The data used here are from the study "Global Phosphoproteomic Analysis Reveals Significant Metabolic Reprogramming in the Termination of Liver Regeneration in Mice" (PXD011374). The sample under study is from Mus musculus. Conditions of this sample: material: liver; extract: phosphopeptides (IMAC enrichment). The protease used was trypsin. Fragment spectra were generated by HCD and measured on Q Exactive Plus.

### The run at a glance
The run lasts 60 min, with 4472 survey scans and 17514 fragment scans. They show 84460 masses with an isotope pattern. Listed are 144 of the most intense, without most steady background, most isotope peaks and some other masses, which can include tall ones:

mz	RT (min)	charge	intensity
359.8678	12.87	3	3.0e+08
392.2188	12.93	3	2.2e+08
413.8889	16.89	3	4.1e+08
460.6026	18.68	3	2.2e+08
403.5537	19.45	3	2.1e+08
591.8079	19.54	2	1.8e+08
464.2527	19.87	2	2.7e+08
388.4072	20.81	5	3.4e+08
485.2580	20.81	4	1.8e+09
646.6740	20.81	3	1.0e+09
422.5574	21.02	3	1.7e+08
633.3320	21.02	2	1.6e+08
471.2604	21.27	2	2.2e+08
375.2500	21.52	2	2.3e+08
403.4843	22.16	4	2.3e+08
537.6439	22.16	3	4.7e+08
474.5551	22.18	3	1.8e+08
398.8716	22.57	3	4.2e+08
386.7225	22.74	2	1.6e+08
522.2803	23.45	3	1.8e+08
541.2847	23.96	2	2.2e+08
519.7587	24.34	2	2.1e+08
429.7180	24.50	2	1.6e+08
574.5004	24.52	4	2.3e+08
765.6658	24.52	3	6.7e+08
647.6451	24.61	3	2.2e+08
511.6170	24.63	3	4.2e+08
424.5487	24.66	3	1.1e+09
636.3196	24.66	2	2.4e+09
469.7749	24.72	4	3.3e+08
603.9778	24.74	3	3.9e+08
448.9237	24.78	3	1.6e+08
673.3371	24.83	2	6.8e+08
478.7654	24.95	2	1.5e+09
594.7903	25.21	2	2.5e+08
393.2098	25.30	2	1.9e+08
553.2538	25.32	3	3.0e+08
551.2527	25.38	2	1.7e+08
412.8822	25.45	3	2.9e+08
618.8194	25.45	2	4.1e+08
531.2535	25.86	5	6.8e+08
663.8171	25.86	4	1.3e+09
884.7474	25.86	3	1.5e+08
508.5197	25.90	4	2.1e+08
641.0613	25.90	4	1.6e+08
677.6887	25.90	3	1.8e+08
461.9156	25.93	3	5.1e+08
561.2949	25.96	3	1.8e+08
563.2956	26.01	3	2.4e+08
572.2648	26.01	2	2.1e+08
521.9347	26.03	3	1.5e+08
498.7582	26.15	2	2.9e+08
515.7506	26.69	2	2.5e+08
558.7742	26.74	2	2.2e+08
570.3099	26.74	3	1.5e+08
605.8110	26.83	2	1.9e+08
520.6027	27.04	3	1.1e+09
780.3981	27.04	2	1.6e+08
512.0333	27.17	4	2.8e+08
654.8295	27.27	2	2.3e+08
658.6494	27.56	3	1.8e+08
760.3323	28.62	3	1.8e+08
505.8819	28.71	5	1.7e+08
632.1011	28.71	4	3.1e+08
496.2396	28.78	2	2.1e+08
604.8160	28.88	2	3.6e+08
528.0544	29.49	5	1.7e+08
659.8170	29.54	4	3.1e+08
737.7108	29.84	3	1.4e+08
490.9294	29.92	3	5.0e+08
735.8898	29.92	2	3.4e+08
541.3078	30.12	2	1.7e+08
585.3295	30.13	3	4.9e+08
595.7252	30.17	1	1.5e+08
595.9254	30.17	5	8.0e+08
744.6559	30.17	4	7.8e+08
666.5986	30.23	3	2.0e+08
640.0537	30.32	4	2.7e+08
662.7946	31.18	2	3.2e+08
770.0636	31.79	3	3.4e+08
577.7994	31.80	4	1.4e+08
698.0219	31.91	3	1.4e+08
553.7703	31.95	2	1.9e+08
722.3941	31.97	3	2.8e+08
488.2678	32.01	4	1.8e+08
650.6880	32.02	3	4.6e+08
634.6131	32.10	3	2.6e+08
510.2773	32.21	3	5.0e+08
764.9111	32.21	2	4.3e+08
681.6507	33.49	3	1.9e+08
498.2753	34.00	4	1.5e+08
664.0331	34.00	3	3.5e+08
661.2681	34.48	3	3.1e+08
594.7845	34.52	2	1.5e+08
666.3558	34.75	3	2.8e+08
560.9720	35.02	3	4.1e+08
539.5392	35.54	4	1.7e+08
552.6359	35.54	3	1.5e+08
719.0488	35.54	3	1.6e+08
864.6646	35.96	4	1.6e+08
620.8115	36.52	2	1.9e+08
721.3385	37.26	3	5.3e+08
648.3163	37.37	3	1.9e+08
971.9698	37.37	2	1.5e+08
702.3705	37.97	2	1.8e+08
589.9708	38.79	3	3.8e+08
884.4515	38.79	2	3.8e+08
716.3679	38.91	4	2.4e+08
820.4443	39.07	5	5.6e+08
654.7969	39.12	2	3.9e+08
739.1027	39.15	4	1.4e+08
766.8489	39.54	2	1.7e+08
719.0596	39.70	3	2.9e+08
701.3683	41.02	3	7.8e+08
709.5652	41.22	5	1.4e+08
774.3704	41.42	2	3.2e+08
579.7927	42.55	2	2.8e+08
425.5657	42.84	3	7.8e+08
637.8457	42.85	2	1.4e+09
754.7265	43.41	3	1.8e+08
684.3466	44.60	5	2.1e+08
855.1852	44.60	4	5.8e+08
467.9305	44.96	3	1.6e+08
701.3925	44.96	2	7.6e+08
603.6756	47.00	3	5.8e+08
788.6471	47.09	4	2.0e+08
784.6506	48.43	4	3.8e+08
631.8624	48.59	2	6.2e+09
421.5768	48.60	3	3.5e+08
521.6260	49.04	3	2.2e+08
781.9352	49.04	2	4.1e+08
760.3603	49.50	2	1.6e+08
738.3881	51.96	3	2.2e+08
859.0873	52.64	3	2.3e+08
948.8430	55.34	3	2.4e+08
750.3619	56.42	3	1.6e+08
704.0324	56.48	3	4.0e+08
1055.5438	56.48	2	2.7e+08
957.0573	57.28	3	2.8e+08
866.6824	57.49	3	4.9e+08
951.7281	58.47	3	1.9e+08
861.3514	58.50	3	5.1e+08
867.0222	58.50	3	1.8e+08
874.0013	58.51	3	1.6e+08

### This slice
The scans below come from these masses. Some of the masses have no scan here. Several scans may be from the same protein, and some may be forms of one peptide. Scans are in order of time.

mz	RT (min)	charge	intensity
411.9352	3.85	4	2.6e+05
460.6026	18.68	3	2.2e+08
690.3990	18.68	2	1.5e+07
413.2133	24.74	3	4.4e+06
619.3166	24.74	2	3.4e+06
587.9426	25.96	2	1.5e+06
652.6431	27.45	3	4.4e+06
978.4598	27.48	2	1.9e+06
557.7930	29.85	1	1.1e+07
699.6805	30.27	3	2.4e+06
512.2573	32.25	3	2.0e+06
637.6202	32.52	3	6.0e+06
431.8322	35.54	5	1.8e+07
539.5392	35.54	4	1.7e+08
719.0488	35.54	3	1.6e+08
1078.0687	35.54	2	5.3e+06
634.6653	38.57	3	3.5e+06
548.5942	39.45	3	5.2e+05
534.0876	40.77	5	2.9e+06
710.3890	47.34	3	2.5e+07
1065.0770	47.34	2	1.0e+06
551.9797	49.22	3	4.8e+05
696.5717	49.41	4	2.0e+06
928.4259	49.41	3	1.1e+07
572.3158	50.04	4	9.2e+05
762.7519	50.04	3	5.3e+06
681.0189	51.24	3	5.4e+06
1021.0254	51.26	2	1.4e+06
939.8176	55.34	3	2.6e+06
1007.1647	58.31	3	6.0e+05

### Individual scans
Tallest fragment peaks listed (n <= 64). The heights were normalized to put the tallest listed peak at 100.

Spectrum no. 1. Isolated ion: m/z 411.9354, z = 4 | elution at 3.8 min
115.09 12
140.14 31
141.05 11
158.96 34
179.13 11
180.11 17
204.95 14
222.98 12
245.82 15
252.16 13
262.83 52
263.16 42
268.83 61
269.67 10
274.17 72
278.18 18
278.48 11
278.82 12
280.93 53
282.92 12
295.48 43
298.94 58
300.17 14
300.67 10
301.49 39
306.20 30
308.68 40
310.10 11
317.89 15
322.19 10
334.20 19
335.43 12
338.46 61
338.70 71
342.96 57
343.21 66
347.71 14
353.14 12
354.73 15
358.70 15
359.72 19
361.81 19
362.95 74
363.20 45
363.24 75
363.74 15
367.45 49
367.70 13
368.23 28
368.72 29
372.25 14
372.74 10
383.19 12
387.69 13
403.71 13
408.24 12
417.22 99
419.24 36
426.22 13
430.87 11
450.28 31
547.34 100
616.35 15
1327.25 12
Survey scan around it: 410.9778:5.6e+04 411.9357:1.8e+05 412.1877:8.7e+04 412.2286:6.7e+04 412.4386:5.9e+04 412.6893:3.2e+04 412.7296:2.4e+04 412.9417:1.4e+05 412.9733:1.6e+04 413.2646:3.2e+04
Identified fragments: no assignments
Shortlist: unknown

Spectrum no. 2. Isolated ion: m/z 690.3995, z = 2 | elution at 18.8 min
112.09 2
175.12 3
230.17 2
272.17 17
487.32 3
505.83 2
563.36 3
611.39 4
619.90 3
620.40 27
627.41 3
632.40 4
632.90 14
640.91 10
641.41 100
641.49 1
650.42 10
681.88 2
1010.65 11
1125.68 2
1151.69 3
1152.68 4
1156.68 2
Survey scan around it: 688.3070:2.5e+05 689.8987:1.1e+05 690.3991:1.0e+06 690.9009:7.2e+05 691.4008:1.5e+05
Identified fragments: [(175.12, "y1 +R"), (272.17, "y2 +P"), (487.32, "b2 +[TMT6plex]-TR"), (1010.65, "b5-H3PO4"), (505.83, "b5-H3PO4^2"), (641.41, "precursor-H3PO4^2"), (681.88, "precursor-NH3^2"), (112.09, "Imm-R-NH3"), (230.17, "cleaved tag")]
Shortlist: {"[TMT6plex]-TRPK[TMT6plex]S[Phospho]PR": 0.95}
From: U2 snRNP-associated SURP motif-containing protein (U2surp, Q6NV83)

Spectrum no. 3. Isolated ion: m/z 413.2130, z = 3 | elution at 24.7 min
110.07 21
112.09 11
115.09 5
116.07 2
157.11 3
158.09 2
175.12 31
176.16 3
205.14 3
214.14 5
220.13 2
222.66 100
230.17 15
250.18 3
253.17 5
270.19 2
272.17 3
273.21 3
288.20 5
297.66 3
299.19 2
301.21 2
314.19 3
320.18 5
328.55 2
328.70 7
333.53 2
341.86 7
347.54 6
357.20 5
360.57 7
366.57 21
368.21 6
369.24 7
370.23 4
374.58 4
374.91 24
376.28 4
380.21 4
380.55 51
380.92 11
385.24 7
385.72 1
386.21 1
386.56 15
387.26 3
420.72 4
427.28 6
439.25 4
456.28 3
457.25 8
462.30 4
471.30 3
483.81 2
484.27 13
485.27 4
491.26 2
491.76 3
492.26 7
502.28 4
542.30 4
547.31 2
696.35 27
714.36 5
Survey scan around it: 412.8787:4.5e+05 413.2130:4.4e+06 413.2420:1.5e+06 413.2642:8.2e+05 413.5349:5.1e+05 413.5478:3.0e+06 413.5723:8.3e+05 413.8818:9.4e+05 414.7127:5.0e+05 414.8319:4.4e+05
Identified fragments: [(175.12, "y1 +R"), (222.66, "y3^2 +LR"), (328.70, "y5^2 +PD"), (385.72, "y6^2 +N"), (301.21, "b1 +[TMT6plex]-A"), (157.11, "y1-H2O"), (158.09, "y1-NH3"), (314.19, "y2-NH3"), (427.28, "y3-NH3"), (214.14, "y3-NH3^2"), (542.30, "y4-NH3"), (320.18, "y5-NH3^2"), (370.23, "b2-H3PO4"), (484.27, "b3-H3PO4"), (696.35, "b5-H3PO4"), (273.21, "a1"), (270.19, "internal-LR"), (112.09, "Imm-R-NH3"), (230.17, "cleaved tag")]
Shortlist: {"[TMT6plex]-AS[Phospho]NPDLRR": 0.98}
From: Traf2 and NCK-interacting protein kinase (Tnik, P83510) (or a close relative)

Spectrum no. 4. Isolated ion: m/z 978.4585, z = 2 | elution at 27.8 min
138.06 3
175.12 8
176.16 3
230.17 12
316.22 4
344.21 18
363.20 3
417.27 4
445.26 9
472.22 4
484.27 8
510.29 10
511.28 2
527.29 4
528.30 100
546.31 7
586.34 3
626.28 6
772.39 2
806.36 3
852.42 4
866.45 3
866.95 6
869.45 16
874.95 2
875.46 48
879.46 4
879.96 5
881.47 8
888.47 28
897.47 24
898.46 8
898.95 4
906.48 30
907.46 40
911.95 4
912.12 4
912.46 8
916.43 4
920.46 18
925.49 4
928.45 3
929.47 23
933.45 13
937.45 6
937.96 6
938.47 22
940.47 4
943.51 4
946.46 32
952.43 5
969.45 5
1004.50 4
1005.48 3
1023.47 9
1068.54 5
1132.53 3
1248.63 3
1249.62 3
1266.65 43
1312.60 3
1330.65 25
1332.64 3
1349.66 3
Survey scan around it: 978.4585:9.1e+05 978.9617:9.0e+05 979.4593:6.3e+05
Identified fragments: [(175.12, "y1 +R"), (363.20, "y3 +ST"), (933.45, "y9"), (1330.65, "y14"), (344.21, "b1 +[TMT6plex]-N"), (445.26, "b2 +T"), (626.28, "b3 +T[Phospho]"), (952.43, "b7"), (1023.47, "b8 +A"), (772.39, "y8-CH4SO"), (869.45, "y9-CH4SO"), (1068.54, "y12-CH4SO"), (1266.65, "y14-CH4SO"), (528.30, "b3-H3PO4"), (806.36, "b5-H2O"), (925.49, "b8-H3PO4"), (316.22, "a1"), (417.27, "a2"), (929.47, "precursor-H3PO4^2"), (946.46, "precursor-CH4SO^2"), (969.45, "precursor-H2O^2"), (230.17, "cleaved tag")]
Shortlist: {"[TMT6plex]-NTT[Phospho]PTGAAPPAGM[Oxidation]TSTR": 0.98}
From: Microtubule-associated protein 4 (Map4, P27546)

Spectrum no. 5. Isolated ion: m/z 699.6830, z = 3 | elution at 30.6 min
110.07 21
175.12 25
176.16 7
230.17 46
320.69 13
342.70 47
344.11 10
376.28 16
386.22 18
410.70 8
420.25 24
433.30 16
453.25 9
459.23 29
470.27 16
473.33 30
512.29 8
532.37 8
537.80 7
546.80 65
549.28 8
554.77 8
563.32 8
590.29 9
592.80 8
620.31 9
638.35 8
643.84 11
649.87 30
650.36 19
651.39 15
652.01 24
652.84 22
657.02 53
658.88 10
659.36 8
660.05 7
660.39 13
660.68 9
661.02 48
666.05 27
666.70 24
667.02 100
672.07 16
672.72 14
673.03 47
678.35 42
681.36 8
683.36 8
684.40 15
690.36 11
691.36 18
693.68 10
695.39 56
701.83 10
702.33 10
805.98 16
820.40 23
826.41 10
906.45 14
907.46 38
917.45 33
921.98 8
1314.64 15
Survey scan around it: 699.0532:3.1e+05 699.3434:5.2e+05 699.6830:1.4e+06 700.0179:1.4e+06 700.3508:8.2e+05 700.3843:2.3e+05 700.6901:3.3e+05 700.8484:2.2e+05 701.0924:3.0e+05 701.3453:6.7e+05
Identified fragments: [(175.12, "y1 +R"), (820.40, "y8"), (410.70, "y8^2"), (917.45, "y9 +P"), (459.23, "y9^2"), (1314.64, "y14"), (554.77, "b8^2"), (590.29, "b9^2 +A"), (684.40, "b4-H3PO4"), (342.70, "b4-H3PO4^2"), (638.35, "b11-H3PO4^2"), (230.17, "cleaved tag")]
Shortlist: {"[TMT6plex]-RNTT[Phospho]PTGAAPPAGMTSTR at M+1": 0.70, "[TMT6plex]-RNT[Phospho]TPTGAAPPAGMTSTR at M+1": 0.05, "something else": 0.25}
From: Microtubule-associated protein 4 (Map4, P27546), if the peptide is right

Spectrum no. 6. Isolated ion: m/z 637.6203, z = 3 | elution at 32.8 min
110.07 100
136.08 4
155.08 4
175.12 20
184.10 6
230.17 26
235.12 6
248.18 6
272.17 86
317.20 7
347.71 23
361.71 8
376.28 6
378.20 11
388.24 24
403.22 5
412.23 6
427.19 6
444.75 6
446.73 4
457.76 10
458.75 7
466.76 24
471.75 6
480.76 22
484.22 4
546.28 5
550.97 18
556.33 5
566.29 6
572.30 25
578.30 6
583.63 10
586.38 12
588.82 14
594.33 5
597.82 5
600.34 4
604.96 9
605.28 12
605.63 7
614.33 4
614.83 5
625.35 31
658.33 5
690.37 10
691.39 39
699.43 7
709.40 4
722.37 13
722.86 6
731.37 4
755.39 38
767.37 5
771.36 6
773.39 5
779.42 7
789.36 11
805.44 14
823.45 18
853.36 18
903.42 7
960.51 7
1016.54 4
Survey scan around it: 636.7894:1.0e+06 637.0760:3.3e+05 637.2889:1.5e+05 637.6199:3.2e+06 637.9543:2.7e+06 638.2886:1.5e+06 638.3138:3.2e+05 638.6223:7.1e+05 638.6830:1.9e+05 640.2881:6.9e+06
Identified fragments: [(175.12, "y1 +R"), (272.17, "y2 +P"), (853.36, "y7"), (427.19, "y7^2"), (317.20, "b1 +[TMT6plex]-S"), (388.24, "b2 +A"), (556.33, "b4 +PA"), (658.33, "y6-H3PO4"), (755.39, "y7-H3PO4"), (789.36, "y7-CH4SO"), (378.20, "y7-H3PO4^2"), (446.73, "y8-H3PO4^2"), (625.35, "b5-H3PO4"), (823.45, "b7-H3PO4"), (903.42, "b7-H2O"), (960.51, "b8-H3PO4"), (480.76, "b8-H3PO4^2"), (614.33, "b11-H3PO4^2"), (771.36, "b13-H3PO4^2"), (604.96, "precursor-H3PO4^3"), (155.08, "internal-PG"), (235.12, "internal-HP"), (110.07, "Imm-H"), (230.17, "cleaved tag"), (614.83, "b11-H3PO4^2 M+1")]
Shortlist: {"[TMT6plex]-SAPAS[Phospho]PTHPGLM[Oxidation]S[Phospho]PR": 0.98}
From: Forkhead box protein K1 (Foxk1, P42128)

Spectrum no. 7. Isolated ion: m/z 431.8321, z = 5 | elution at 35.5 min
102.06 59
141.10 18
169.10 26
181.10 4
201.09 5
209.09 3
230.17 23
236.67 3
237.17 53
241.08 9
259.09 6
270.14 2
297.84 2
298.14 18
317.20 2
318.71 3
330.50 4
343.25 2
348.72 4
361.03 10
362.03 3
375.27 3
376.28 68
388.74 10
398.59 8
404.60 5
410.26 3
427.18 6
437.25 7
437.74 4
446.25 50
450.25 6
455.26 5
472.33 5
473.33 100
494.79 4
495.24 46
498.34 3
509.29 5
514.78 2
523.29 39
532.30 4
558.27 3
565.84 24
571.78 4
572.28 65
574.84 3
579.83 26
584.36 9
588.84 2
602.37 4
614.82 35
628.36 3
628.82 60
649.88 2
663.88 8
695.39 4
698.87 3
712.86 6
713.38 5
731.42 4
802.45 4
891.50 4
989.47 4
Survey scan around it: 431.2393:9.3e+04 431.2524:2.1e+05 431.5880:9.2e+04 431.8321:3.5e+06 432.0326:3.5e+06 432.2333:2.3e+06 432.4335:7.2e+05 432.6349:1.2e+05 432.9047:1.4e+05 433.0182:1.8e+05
Identified fragments: [(376.28, "y1 +K[TMT6plex]"), (473.33, "y2 +P"), (237.17, "y2^2"), (602.37, "y3 +E"), (731.42, "y4 +E"), (802.45, "y5 +A"), (450.25, "y6^2 +P"), (343.25, "b1 +[TMT6plex]-I"), (318.71, "b3^2 +HR"), (989.47, "b6 +AS[Phospho]D"), (495.24, "b6^2"), (330.50, "b6^3"), (572.28, "b8^2 +PG"), (628.82, "b9^2 +L"), (712.86, "b11^2 +PA"), (584.36, "y3-H2O"), (388.74, "b5-H3PO4^2"), (891.50, "b6-H3PO4"), (446.25, "b6-H3PO4^2"), (523.29, "b8-H3PO4^2"), (579.83, "b9-H3PO4^2"), (628.36, "b10-H3PO4^2"), (663.88, "b11-H3PO4^2"), (141.10, "internal-PA-CO"), (169.10, "internal-PA"), (201.09, "internal-AE"), (241.08, "internal-EE-H2O"), (259.09, "internal-EE"), (298.14, "internal-PAE"), (427.18, "internal-PAEE"), (102.06, "Imm-E"), (230.17, "cleaved tag")]
Shortlist: {"[TMT6plex]-IHRAS[Phospho]DPGLPAEEPK[TMT6plex]": 0.99}
From: Multifunctional protein CAD (Cad, B2RQC6)

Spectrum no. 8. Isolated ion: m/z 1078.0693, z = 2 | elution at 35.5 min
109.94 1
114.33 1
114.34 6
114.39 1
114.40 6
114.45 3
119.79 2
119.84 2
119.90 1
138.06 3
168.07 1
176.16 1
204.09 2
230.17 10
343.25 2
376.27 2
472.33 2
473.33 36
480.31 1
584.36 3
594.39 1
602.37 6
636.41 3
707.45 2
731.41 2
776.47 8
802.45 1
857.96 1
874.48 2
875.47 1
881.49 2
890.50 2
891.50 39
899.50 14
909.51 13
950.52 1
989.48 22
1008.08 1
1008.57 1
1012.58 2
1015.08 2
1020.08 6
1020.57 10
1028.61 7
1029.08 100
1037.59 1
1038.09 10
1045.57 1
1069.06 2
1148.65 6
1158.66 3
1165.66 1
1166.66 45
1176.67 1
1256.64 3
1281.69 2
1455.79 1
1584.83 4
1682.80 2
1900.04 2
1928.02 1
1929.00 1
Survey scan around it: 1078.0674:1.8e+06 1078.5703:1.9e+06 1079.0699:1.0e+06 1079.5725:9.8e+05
The same neutral mass as scan 7, at another charge and at about the same time. Shared peaks include that scan's b1, b6, y1, y2, y3, y4 and y5.
Identified fragments: [(376.27, "y1 +K[TMT6plex]"), (473.33, "y2 +P"), (602.37, "y3 +E"), (731.41, "y4 +E"), (802.45, "y5 +A"), (899.50, "y6 +P"), (1012.58, "y7 +L"), (1166.66, "y9 +PG"), (1281.69, "y10 +D"), (343.25, "b1 +[TMT6plex]-I"), (480.31, "b2 +H"), (636.41, "b3 +R"), (707.45, "b4 +A"), (989.48, "b6 +S[Phospho]D"), (1256.64, "b9 +PGL"), (1682.80, "b13"), (584.36, "y3-H2O"), (881.49, "y6-H2O"), (1148.65, "y9-H2O"), (857.96, "y14-H3PO4^2"), (776.47, "b5-H3PO4"), (891.50, "b6-H3PO4"), (1045.57, "b8-H3PO4"), (1158.66, "b9-H3PO4"), (1455.79, "b12-H3PO4"), (1584.83, "b13-H3PO4"), (1029.08, "precursor-H3PO4^2"), (1069.06, "precursor-H2O^2"), (230.17, "cleaved tag")]
Shortlist: {"[TMT6plex]-IHRAS[Phospho]DPGLPAEEPK[TMT6plex]": 0.99}
From: Multifunctional protein CAD (Cad, B2RQC6)

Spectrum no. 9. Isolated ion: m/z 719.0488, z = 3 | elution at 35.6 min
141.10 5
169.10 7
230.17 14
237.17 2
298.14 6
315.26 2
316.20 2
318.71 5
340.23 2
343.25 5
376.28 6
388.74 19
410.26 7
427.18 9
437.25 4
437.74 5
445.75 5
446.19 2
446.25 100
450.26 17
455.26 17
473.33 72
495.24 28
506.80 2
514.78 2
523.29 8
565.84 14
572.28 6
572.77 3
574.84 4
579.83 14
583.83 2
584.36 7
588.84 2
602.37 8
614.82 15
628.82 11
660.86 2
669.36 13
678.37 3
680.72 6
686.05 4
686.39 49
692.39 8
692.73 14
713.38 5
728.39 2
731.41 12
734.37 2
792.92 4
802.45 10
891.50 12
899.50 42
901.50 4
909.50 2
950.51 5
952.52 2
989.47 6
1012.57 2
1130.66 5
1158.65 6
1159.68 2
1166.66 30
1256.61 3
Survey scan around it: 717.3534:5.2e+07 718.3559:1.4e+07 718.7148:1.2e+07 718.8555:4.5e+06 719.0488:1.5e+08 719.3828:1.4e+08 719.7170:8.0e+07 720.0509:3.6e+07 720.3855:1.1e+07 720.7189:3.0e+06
Same neutral mass as scan 7, in a different charge state and at about the same time. Recurring here: scan 7's b9^2, y1, y2, y2^2, y3, y4, y5 and y6^2.
Identified fragments: [(376.28, "y1 +K[TMT6plex]"), (473.33, "y2 +P"), (237.17, "y2^2"), (602.37, "y3 +E"), (731.41, "y4 +E"), (802.45, "y5 +A"), (899.50, "y6 +P"), (450.26, "y6^2"), (506.80, "y7^2 +L"), (1166.66, "y9 +PG"), (583.83, "y9^2"), (343.25, "b1 +[TMT6plex]-I"), (318.71, "b3^2 +HR"), (495.24, "b6^2 +AS[Phospho]D"), (572.28, "b8^2 +PG"), (628.82, "b9^2 +L"), (584.36, "y3-H2O"), (388.74, "b5-H3PO4^2"), (891.50, "b6-H3PO4"), (446.25, "b6-H3PO4^2"), (523.29, "b8-H3PO4^2"), (1158.65, "b9-H3PO4"), (579.83, "b9-H3PO4^2"), (728.39, "b12-H3PO4^2"), (792.92, "b13-H3PO4^2"), (315.26, "a1"), (686.39, "precursor-H3PO4^3"), (141.10, "internal-PA-CO"), (169.10, "internal-PA"), (298.14, "internal-PAE"), (427.18, "internal-PAEE"), (230.17, "cleaved tag")]
Shortlist: {"[TMT6plex]-IHRAS[Phospho]DPGLPAEEPK[TMT6plex]": 0.99}
From: Multifunctional protein CAD (Cad, B2RQC6)

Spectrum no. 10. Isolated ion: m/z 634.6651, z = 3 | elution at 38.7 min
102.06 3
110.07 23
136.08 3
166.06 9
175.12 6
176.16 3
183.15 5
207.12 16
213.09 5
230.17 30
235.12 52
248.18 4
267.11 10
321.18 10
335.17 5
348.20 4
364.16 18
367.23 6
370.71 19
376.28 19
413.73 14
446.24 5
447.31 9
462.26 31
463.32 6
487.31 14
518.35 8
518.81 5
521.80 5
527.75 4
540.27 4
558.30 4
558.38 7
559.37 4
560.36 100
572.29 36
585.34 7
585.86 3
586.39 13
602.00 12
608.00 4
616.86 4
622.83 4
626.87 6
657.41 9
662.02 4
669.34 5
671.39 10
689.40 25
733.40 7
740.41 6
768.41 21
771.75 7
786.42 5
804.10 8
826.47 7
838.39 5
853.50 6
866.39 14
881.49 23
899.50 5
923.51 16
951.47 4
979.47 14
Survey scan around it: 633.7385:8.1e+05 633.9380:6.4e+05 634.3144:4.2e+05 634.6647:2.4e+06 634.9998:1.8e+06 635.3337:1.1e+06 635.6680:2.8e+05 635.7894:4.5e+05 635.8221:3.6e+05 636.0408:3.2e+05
Identified fragments: [(376.28, "y1 +K[TMT6plex]"), (560.36, "y3 +PS"), (689.40, "y4 +E"), (826.47, "y5 +H"), (413.73, "y5^2"), (923.51, "y6 +P"), (462.26, "y6^2"), (616.86, "y9^2 +PVL"), (446.24, "b2 +[TMT6plex]-SE"), (866.39, "b6"), (979.47, "b7 +L"), (671.39, "y4-H2O"), (572.29, "b4-H3PO4"), (669.34, "b5-H3PO4"), (768.41, "b6-H3PO4"), (881.49, "b7-H3PO4"), (558.30, "b9-H3PO4^2"), (622.83, "b10-H3PO4^2"), (838.39, "a6"), (951.47, "a7"), (602.00, "precursor-H3PO4^3"), (207.12, "internal-PH-CO"), (235.12, "internal-PH"), (267.11, "internal-HE"), (348.20, "internal-LPH"), (364.16, "internal-PHE"), (102.06, "Imm-E"), (110.07, "Imm-H"), (230.17, "cleaved tag")]
Shortlist: {"[TMT6plex]-SEGS[Phospho]PVLPHEPSK[TMT6plex]": 0.99}
From: Traf2 and NCK-interacting protein kinase (Tnik, P83510)

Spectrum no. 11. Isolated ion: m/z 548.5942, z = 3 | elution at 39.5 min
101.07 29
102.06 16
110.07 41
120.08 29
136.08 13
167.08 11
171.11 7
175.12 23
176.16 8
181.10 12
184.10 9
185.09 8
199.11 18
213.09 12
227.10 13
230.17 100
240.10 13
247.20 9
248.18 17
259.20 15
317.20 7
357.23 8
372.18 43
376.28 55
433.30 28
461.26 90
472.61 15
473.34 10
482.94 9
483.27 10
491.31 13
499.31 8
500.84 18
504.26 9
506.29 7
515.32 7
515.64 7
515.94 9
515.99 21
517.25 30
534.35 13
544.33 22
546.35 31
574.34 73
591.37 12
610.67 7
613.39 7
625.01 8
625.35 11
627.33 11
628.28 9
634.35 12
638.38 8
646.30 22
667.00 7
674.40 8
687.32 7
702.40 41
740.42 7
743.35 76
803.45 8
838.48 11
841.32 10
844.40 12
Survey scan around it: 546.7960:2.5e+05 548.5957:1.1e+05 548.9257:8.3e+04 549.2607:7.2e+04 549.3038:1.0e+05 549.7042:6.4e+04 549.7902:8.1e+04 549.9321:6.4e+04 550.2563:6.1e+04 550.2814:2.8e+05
Identified fragments: [(175.12, "y1 +R"), (841.32, "y6"), (317.20, "b1 +[TMT6plex]-S"), (461.26, "b3 +SG"), (574.34, "b4 +L"), (702.40, "b5 +Q"), (803.45, "b6 +T"), (357.23, "y3-H3PO4"), (517.25, "y4-H3PO4"), (646.30, "y5-H3PO4"), (743.35, "y6-H3PO4"), (372.18, "y6-H3PO4^2"), (844.40, "y7-H3PO4"), (546.35, "a4"), (674.40, "a5"), (515.94, "precursor-H3PO4^3"), (101.07, "Imm-Q"), (102.06, "Imm-E"), (230.17, "cleaved tag")]
Shortlist: {"[TMT6plex]-SSGLQTPEC[Carbamidomethyl]LS[Phospho]R": 0.99}
From: Forkhead box protein K1 (Foxk1, P42128)

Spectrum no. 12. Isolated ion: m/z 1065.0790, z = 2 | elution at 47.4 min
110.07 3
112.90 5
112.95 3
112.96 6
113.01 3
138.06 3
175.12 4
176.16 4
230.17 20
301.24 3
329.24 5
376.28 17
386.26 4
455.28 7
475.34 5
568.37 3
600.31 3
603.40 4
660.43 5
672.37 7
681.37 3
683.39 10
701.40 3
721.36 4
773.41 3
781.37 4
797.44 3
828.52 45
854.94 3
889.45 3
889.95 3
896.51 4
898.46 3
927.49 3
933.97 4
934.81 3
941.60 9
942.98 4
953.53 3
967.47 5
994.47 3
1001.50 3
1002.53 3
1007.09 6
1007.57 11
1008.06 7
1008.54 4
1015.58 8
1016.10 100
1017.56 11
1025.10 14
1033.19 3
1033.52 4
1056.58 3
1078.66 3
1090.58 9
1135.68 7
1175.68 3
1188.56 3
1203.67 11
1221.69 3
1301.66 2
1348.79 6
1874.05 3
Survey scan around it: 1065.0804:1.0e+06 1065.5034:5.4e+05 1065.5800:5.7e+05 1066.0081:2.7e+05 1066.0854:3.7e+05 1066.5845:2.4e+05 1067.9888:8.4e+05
Identified fragments: [(376.28, "y1 +K[TMT6plex]"), (475.34, "y2 +V"), (603.40, "y4 +GA"), (660.43, "y5 +G"), (828.52, "y7 +PA"), (941.60, "y8 +L"), (1078.66, "y9 +H"), (1135.68, "y10 +G"), (1348.79, "y12 +NV"), (329.24, "b1 +[TMT6plex]-V"), (386.26, "b2 +G"), (781.37, "b5 +S[Phospho]LD"), (1188.56, "b9"), (455.28, "b3-H3PO4"), (568.37, "b4-H3PO4"), (683.39, "b5-H3PO4"), (797.44, "b6-H3PO4"), (953.53, "b8-H3PO4"), (1090.58, "b9-H3PO4"), (1203.67, "b10-H3PO4"), (301.24, "a1"), (1016.10, "precursor-H3PO4^2"), (1056.58, "precursor-NH3^2"), (110.07, "Imm-H"), (230.17, "cleaved tag")]
Shortlist: {"[TMT6plex]-VGS[Phospho]LDNVGHLPAGGAVK[TMT6plex]": 0.99}
From: Microtubule-associated protein 4 (Map4, P27546)

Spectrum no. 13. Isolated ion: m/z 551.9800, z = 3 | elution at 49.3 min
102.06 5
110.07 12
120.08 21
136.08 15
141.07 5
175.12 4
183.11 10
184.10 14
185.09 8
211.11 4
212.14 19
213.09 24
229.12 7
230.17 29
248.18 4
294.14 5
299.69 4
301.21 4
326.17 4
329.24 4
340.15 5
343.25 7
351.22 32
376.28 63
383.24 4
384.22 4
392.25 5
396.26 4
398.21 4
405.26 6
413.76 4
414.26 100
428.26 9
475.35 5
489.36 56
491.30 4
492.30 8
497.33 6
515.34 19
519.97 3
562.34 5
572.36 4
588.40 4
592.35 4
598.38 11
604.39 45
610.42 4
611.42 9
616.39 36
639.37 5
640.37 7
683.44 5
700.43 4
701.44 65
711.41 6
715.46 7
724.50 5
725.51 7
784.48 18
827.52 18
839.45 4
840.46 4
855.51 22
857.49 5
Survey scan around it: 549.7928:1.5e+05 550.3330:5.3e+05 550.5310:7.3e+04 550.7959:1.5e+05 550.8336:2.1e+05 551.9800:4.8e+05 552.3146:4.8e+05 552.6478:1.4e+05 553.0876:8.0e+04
Identified fragments: [(376.28, "y1 +K[TMT6plex]"), (489.36, "y2 +L"), (604.39, "y3 +D"), (701.44, "y4 +P"), (351.22, "y4^2"), (343.25, "b1 +[TMT6plex]-L"), (515.34, "b3 +AT"), (616.39, "b4 +T"), (715.46, "b5 +V"), (683.44, "y4-H2O"), (497.33, "b3-H2O"), (598.38, "b4-H2O"), (784.48, "b6-H3PO4"), (855.51, "b7-H3PO4"), (588.40, "a4"), (185.09, "internal-PD-CO"), (213.09, "internal-PD"), (229.12, "internal-DL"), (326.17, "internal-PDL"), (230.17, "cleaved tag")]
Shortlist: {"[TMT6plex]-LATTVS[Phospho]APDLK[TMT6plex]": 0.99}
From: Microtubule-associated protein 4 (Map4, P27546)

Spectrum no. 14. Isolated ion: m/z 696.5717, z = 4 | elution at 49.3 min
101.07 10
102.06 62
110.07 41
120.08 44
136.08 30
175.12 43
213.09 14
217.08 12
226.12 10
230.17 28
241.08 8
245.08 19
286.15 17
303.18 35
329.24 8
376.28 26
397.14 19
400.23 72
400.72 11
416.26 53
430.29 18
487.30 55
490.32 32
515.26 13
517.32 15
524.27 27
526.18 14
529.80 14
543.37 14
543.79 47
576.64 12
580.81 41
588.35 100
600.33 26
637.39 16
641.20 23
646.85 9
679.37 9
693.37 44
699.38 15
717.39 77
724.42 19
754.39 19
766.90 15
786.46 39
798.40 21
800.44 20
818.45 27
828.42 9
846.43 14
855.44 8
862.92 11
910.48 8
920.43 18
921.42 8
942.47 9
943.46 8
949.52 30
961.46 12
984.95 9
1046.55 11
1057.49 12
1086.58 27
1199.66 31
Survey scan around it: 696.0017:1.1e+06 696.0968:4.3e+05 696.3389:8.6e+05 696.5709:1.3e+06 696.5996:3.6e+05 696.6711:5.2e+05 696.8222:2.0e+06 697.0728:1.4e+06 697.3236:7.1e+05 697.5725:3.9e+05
Identified fragments: [(175.12, "y1 +R"), (303.18, "y2 +Q"), (416.26, "y3 +I"), (487.30, "y4 +A"), (588.35, "y5 +T"), (717.39, "y6 +E"), (846.43, "y7 +E"), (961.46, "y8 +D"), (329.24, "b1 +[TMT6plex]-V"), (430.29, "b2 +T"), (543.37, "b3 +L"), (786.46, "b5 +QD"), (949.52, "b6 +Y"), (1086.58, "b7 +H"), (543.79, "b7^2"), (1199.66, "b8 +L"), (600.33, "b8^2"), (286.15, "y2-NH3"), (699.38, "y6-H2O"), (828.42, "y7-H2O"), (798.40, "b12-H3PO4^2"), (862.92, "b13-H3PO4^2"), (920.43, "b14-H3PO4^2"), (984.95, "b15-H3PO4^2"), (213.09, "internal-PD"), (217.08, "internal-DE-CO"), (245.08, "internal-DE"), (101.07, "Imm-Q"), (102.06, "Imm-E"), (110.07, "Imm-H"), (136.08, "Imm-Y"), (230.17, "cleaved tag")]
Shortlist: {"[TMT6plex]-VTLQDYHLPDS[Phospho]DEDEETAIQR": 0.99}
From: Abscission/NoCut checkpoint regulator (Zfyve19, Q9DAZ9)

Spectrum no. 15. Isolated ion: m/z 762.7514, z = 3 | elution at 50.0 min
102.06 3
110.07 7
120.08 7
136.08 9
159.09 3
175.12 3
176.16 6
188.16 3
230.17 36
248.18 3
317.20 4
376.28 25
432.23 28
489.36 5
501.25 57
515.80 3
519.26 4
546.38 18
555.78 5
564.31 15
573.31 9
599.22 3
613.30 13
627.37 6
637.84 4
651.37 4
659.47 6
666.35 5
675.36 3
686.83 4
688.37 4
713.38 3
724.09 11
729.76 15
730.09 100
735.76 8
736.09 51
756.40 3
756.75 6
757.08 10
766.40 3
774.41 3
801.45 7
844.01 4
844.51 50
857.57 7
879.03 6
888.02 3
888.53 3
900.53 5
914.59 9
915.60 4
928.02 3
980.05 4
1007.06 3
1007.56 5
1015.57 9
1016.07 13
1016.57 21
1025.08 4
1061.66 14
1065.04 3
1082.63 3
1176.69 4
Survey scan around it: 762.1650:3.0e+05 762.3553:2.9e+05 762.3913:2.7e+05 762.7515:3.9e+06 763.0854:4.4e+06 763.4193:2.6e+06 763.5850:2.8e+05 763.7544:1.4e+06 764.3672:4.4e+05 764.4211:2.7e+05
Identified fragments: [(376.28, "y1 +K[TMT6plex]"), (489.36, "y2 +L"), (546.38, "y3 +G"), (659.47, "y4 +L"), (857.57, "y6 +PT"), (914.59, "y7 +G"), (1061.66, "y8 +F"), (1176.69, "y9 +D"), (844.51, "y12^2 +PGK[TMT6plex]"), (928.02, "y13^2 +S[Phospho]"), (317.20, "b1 +[TMT6plex]-S"), (432.23, "b2 +D"), (599.22, "b3 +S[Phospho]"), (555.78, "b6^2 +PGK[TMT6plex]"), (613.30, "b7^2 +D"), (686.83, "b8^2 +F"), (879.03, "y13-H3PO4^2"), (501.25, "b3-H3PO4"), (564.31, "b7-H3PO4^2"), (637.84, "b8-H3PO4^2"), (666.35, "b9-H3PO4^2"), (730.09, "precursor-H3PO4^3"), (756.75, "precursor-H2O^3"), (757.08, "precursor-NH3^3"), (627.37, "internal-PGK[TMT6plex]D"), (120.08, "Imm-F"), (230.17, "cleaved tag")]
Shortlist: {"[TMT6plex]-SDS[Phospho]PGK[TMT6plex]DFGPTLGLK[TMT6plex]": 0.99}
From: Partitioning defective 3 homolog B (Pard3b, Q9CSB4)

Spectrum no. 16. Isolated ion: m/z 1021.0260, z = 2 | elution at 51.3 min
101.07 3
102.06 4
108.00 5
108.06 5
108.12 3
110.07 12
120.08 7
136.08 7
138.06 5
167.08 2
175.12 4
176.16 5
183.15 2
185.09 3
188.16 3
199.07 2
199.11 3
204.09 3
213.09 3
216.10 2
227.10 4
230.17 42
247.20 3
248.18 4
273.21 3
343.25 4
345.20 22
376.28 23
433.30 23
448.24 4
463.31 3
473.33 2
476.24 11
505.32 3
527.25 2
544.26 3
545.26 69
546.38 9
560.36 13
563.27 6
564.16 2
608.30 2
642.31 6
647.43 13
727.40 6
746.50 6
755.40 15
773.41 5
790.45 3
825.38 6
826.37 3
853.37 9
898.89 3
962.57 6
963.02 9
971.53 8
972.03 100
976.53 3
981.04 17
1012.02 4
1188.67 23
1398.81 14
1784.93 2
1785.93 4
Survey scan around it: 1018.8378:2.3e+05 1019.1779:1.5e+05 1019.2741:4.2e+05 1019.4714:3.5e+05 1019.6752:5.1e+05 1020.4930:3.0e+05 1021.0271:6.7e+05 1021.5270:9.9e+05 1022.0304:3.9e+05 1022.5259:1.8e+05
Identified fragments: [(376.28, "y1 +K[TMT6plex]"), (433.30, "y2 +G"), (546.38, "y3 +L"), (647.43, "y4 +T"), (746.50, "y5 +V"), (962.57, "y7 +SE"), (1188.67, "y9 +PE"), (1398.81, "y11 +PL"), (345.20, "b1 +[TMT6plex]-D"), (476.24, "b2 +M"), (853.37, "b5 +S[Phospho]PL"), (545.26, "b3-H3PO4"), (642.31, "b4-H3PO4"), (755.40, "b5-H3PO4"), (448.24, "a2"), (825.38, "a5"), (972.03, "precursor-H3PO4^2"), (1012.02, "precursor-H2O^2"), (199.11, "internal-PE-CO"), (227.10, "internal-PE"), (102.06, "Imm-E"), (230.17, "cleaved tag")]
Shortlist: {"[TMT6plex]-DMS[Phospho]PLPESEVTLGK[TMT6plex]": 0.99}
From: Microtubule-associated protein 4 (Map4, P27546)

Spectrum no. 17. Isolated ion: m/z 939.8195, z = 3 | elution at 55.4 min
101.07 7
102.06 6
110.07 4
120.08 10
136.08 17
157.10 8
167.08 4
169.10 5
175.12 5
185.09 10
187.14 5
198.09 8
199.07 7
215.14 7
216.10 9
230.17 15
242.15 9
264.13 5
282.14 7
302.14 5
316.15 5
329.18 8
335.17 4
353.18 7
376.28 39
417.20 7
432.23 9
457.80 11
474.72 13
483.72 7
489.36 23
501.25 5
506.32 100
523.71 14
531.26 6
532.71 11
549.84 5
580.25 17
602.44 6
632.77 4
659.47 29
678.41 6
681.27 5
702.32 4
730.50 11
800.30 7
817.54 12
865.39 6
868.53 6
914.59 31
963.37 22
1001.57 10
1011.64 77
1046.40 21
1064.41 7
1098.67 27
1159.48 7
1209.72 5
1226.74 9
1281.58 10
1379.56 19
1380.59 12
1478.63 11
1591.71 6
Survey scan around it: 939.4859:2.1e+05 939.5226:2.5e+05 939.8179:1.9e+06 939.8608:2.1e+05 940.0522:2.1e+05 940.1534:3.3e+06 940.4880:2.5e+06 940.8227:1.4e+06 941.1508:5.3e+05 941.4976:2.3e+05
Identified fragments: [(376.28, "y1 +K[TMT6plex]"), (489.36, "y2 +L"), (602.44, "y3 +L"), (659.47, "y4 +G"), (730.50, "y5 +A"), (817.54, "y6 +S"), (914.59, "y7 +P"), (457.80, "y7^2"), (1011.64, "y8 +P"), (506.32, "y8^2"), (1098.67, "y9 +S"), (549.84, "y9^2"), (1226.74, "y10 +Q"), (432.23, "b2 +[TMT6plex]-SD"), (800.30, "b6"), (963.37, "b7 +Y"), (1064.41, "b8 +T"), (1379.56, "b11 +LSD"), (1478.63, "b12 +V"), (1591.71, "b13 +I"), (501.25, "b3-H3PO4"), (702.32, "b6-H3PO4"), (865.39, "b7-H3PO4"), (1046.40, "b8-H2O"), (1159.48, "b9-H2O"), (1281.58, "b11-H3PO4"), (157.10, "internal-SP-CO"), (167.08, "internal-SP-H2O"), (185.09, "internal-SP"), (187.14, "internal-TL-CO"), (198.09, "internal-QS-H2O"), (215.14, "internal-TL"), (216.10, "internal-QS"), (242.15, "internal-IQ"), (264.13, "internal-SPP-H2O"), (282.14, "internal-SPP"), (302.14, "internal-SDV"), (316.15, "internal-LSD"), (329.18, "internal-IQS"), (353.18, "internal-PPSA"), (417.20, "internal-TLSD"), (101.07, "Imm-Q"), (136.08, "Imm-Y"), (230.17, "cleaved tag")]
Shortlist: {"[TMT6plex]-SDS[Phospho]SGGYTLSDVIQSPPSAGLLK[TMT6plex]": 0.65, "[TMT6plex]-SDSS[Phospho]GGYTLSDVIQSPPSAGLLK[TMT6plex]": 0.35}
From: Inhibitor of Bruton tyrosine kinase (Ibtk, Q6ZPR6)

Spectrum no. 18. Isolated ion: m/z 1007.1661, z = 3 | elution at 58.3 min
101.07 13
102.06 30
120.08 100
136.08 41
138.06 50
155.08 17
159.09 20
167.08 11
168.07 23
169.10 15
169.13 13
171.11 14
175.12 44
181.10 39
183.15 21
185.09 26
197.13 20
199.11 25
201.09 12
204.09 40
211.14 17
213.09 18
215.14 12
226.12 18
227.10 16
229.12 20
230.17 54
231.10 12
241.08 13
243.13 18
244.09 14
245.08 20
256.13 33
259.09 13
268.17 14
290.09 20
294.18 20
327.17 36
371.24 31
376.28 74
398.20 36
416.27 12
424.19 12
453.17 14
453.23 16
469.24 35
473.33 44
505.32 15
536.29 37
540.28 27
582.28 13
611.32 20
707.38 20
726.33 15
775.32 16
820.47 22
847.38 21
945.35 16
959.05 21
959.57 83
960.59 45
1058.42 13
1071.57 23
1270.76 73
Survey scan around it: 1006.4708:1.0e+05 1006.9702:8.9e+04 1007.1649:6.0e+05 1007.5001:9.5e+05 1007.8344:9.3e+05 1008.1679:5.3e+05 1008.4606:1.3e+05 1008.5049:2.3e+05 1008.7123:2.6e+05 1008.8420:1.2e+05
Identified fragments: [(175.12, "y1 +R"), (959.57, "y8"), (1270.76, "y11 +PTL"), (416.27, "b2 +[TMT6plex]-SV"), (945.35, "b6"), (1058.42, "b7 +L"), (847.38, "b6-H3PO4"), (268.17, "internal-LPG"), (101.07, "Imm-Q"), (102.06, "Imm-E"), (120.08, "Imm-F"), (136.08, "Imm-Y"), (230.17, "cleaved tag")]
Shortlist: {"[TMT6plex]-SVS[Phospho]C[Carbamidomethyl]SDLTENFAEPTLPGLYLLQR": 0.40, "[TMT6plex]-SVSC[Carbamidomethyl]S[Phospho]DLTENFAEPTLPGLYLLQR": 0.30, "[TMT6plex]-S[Phospho]VSC[Carbamidomethyl]SDLTENFAEPTLPGLYLLQR": 0.20}
From: Bridge-like lipid transfer protein family member 2 (Bltp2, Q5SYL3)

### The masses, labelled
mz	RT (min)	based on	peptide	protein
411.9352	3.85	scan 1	unlabelled	-
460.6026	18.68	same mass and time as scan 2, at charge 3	[TMT6plex]-TRPK[TMT6plex]S[Phospho]PR	U2surp
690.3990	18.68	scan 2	[TMT6plex]-TRPK[TMT6plex]S[Phospho]PR	U2surp
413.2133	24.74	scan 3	[TMT6plex]-AS[Phospho]NPDLRR	Tnik (or a close relative)
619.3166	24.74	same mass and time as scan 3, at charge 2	[TMT6plex]-AS[Phospho]NPDLRR	Tnik (or a close relative)
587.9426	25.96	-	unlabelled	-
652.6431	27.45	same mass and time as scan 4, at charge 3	[TMT6plex]-NTT[Phospho]PTGAAPPAGM[Oxidation]TSTR	Map4
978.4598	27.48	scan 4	[TMT6plex]-NTT[Phospho]PTGAAPPAGM[Oxidation]TSTR	Map4
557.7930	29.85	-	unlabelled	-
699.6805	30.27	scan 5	[TMT6plex]-RNTT[Phospho]PTGAAPPAGMTSTR at M+1 (uncertain)	Map4, if the peptide is right
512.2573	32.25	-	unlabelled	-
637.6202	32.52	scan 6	[TMT6plex]-SAPAS[Phospho]PTHPGLM[Oxidation]S[Phospho]PR	Foxk1
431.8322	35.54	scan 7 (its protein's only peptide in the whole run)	[TMT6plex]-IHRAS[Phospho]DPGLPAEEPK[TMT6plex]	Cad (rests on one peptide)
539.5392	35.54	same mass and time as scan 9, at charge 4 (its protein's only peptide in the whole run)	[TMT6plex]-IHRAS[Phospho]DPGLPAEEPK[TMT6plex]	Cad (rests on one peptide)
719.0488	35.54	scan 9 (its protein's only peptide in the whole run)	[TMT6plex]-IHRAS[Phospho]DPGLPAEEPK[TMT6plex]	Cad (rests on one peptide)
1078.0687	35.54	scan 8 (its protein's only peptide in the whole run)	[TMT6plex]-IHRAS[Phospho]DPGLPAEEPK[TMT6plex]	Cad (rests on one peptide)
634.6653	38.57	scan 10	[TMT6plex]-SEGS[Phospho]PVLPHEPSK[TMT6plex]	Tnik
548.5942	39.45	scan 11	[TMT6plex]-SSGLQTPEC[Carbamidomethyl]LS[Phospho]R	Foxk1
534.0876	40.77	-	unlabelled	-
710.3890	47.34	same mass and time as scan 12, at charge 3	[TMT6plex]-VGS[Phospho]LDNVGHLPAGGAVK[TMT6plex]	Map4
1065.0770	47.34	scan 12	[TMT6plex]-VGS[Phospho]LDNVGHLPAGGAVK[TMT6plex]	Map4
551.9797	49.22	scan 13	[TMT6plex]-LATTVS[Phospho]APDLK[TMT6plex]	Map4
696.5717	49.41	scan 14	[TMT6plex]-VTLQDYHLPDS[Phospho]DEDEETAIQR	Zfyve19
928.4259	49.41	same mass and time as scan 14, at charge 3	[TMT6plex]-VTLQDYHLPDS[Phospho]DEDEETAIQR	Zfyve19
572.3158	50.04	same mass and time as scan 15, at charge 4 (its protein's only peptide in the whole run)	[TMT6plex]-SDS[Phospho]PGK[TMT6plex]DFGPTLGLK[TMT6plex]	Pard3b (rests on one peptide)
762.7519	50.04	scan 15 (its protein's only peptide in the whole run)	[TMT6plex]-SDS[Phospho]PGK[TMT6plex]DFGPTLGLK[TMT6plex]	Pard3b (rests on one peptide)
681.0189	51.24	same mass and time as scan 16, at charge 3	[TMT6plex]-DMS[Phospho]PLPESEVTLGK[TMT6plex]	Map4
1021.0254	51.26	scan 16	[TMT6plex]-DMS[Phospho]PLPESEVTLGK[TMT6plex]	Map4
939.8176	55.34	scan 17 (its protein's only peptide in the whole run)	[TMT6plex]-SDS[Phospho]SGGYTLSDVIQSPPSAGLLK[TMT6plex] (site uncertain)	Ibtk (rests on one peptide)
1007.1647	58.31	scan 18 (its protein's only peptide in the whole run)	[TMT6plex]-SVS[Phospho]C[Carbamidomethyl]SDLTENFAEPTLPGLYLLQR (site uncertain)	Bltp2 (rests on one peptide)

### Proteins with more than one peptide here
- Scans 3 and 10: 2 peptides of Traf2 and NCK-interacting protein kinase (Tnik, P83510). These scans cover residues 677-684 and 737-749 of its 1323 residues. 1 of the peptides could also come from a close relative.
- Scans 4, 12, 13 and 16: 4 peptides of Microtubule-associated protein 4 (Map4, P27546). These scans cover residues 473-486, 845-861, 896-906 and 1044-1060 of its 1125 residues. Scan 5 may belong here too.
- Scans 6 and 11: 2 peptides of Forkhead box protein K1 (Foxk1, P42128). These scans cover residues 402-428 of its 719 residues.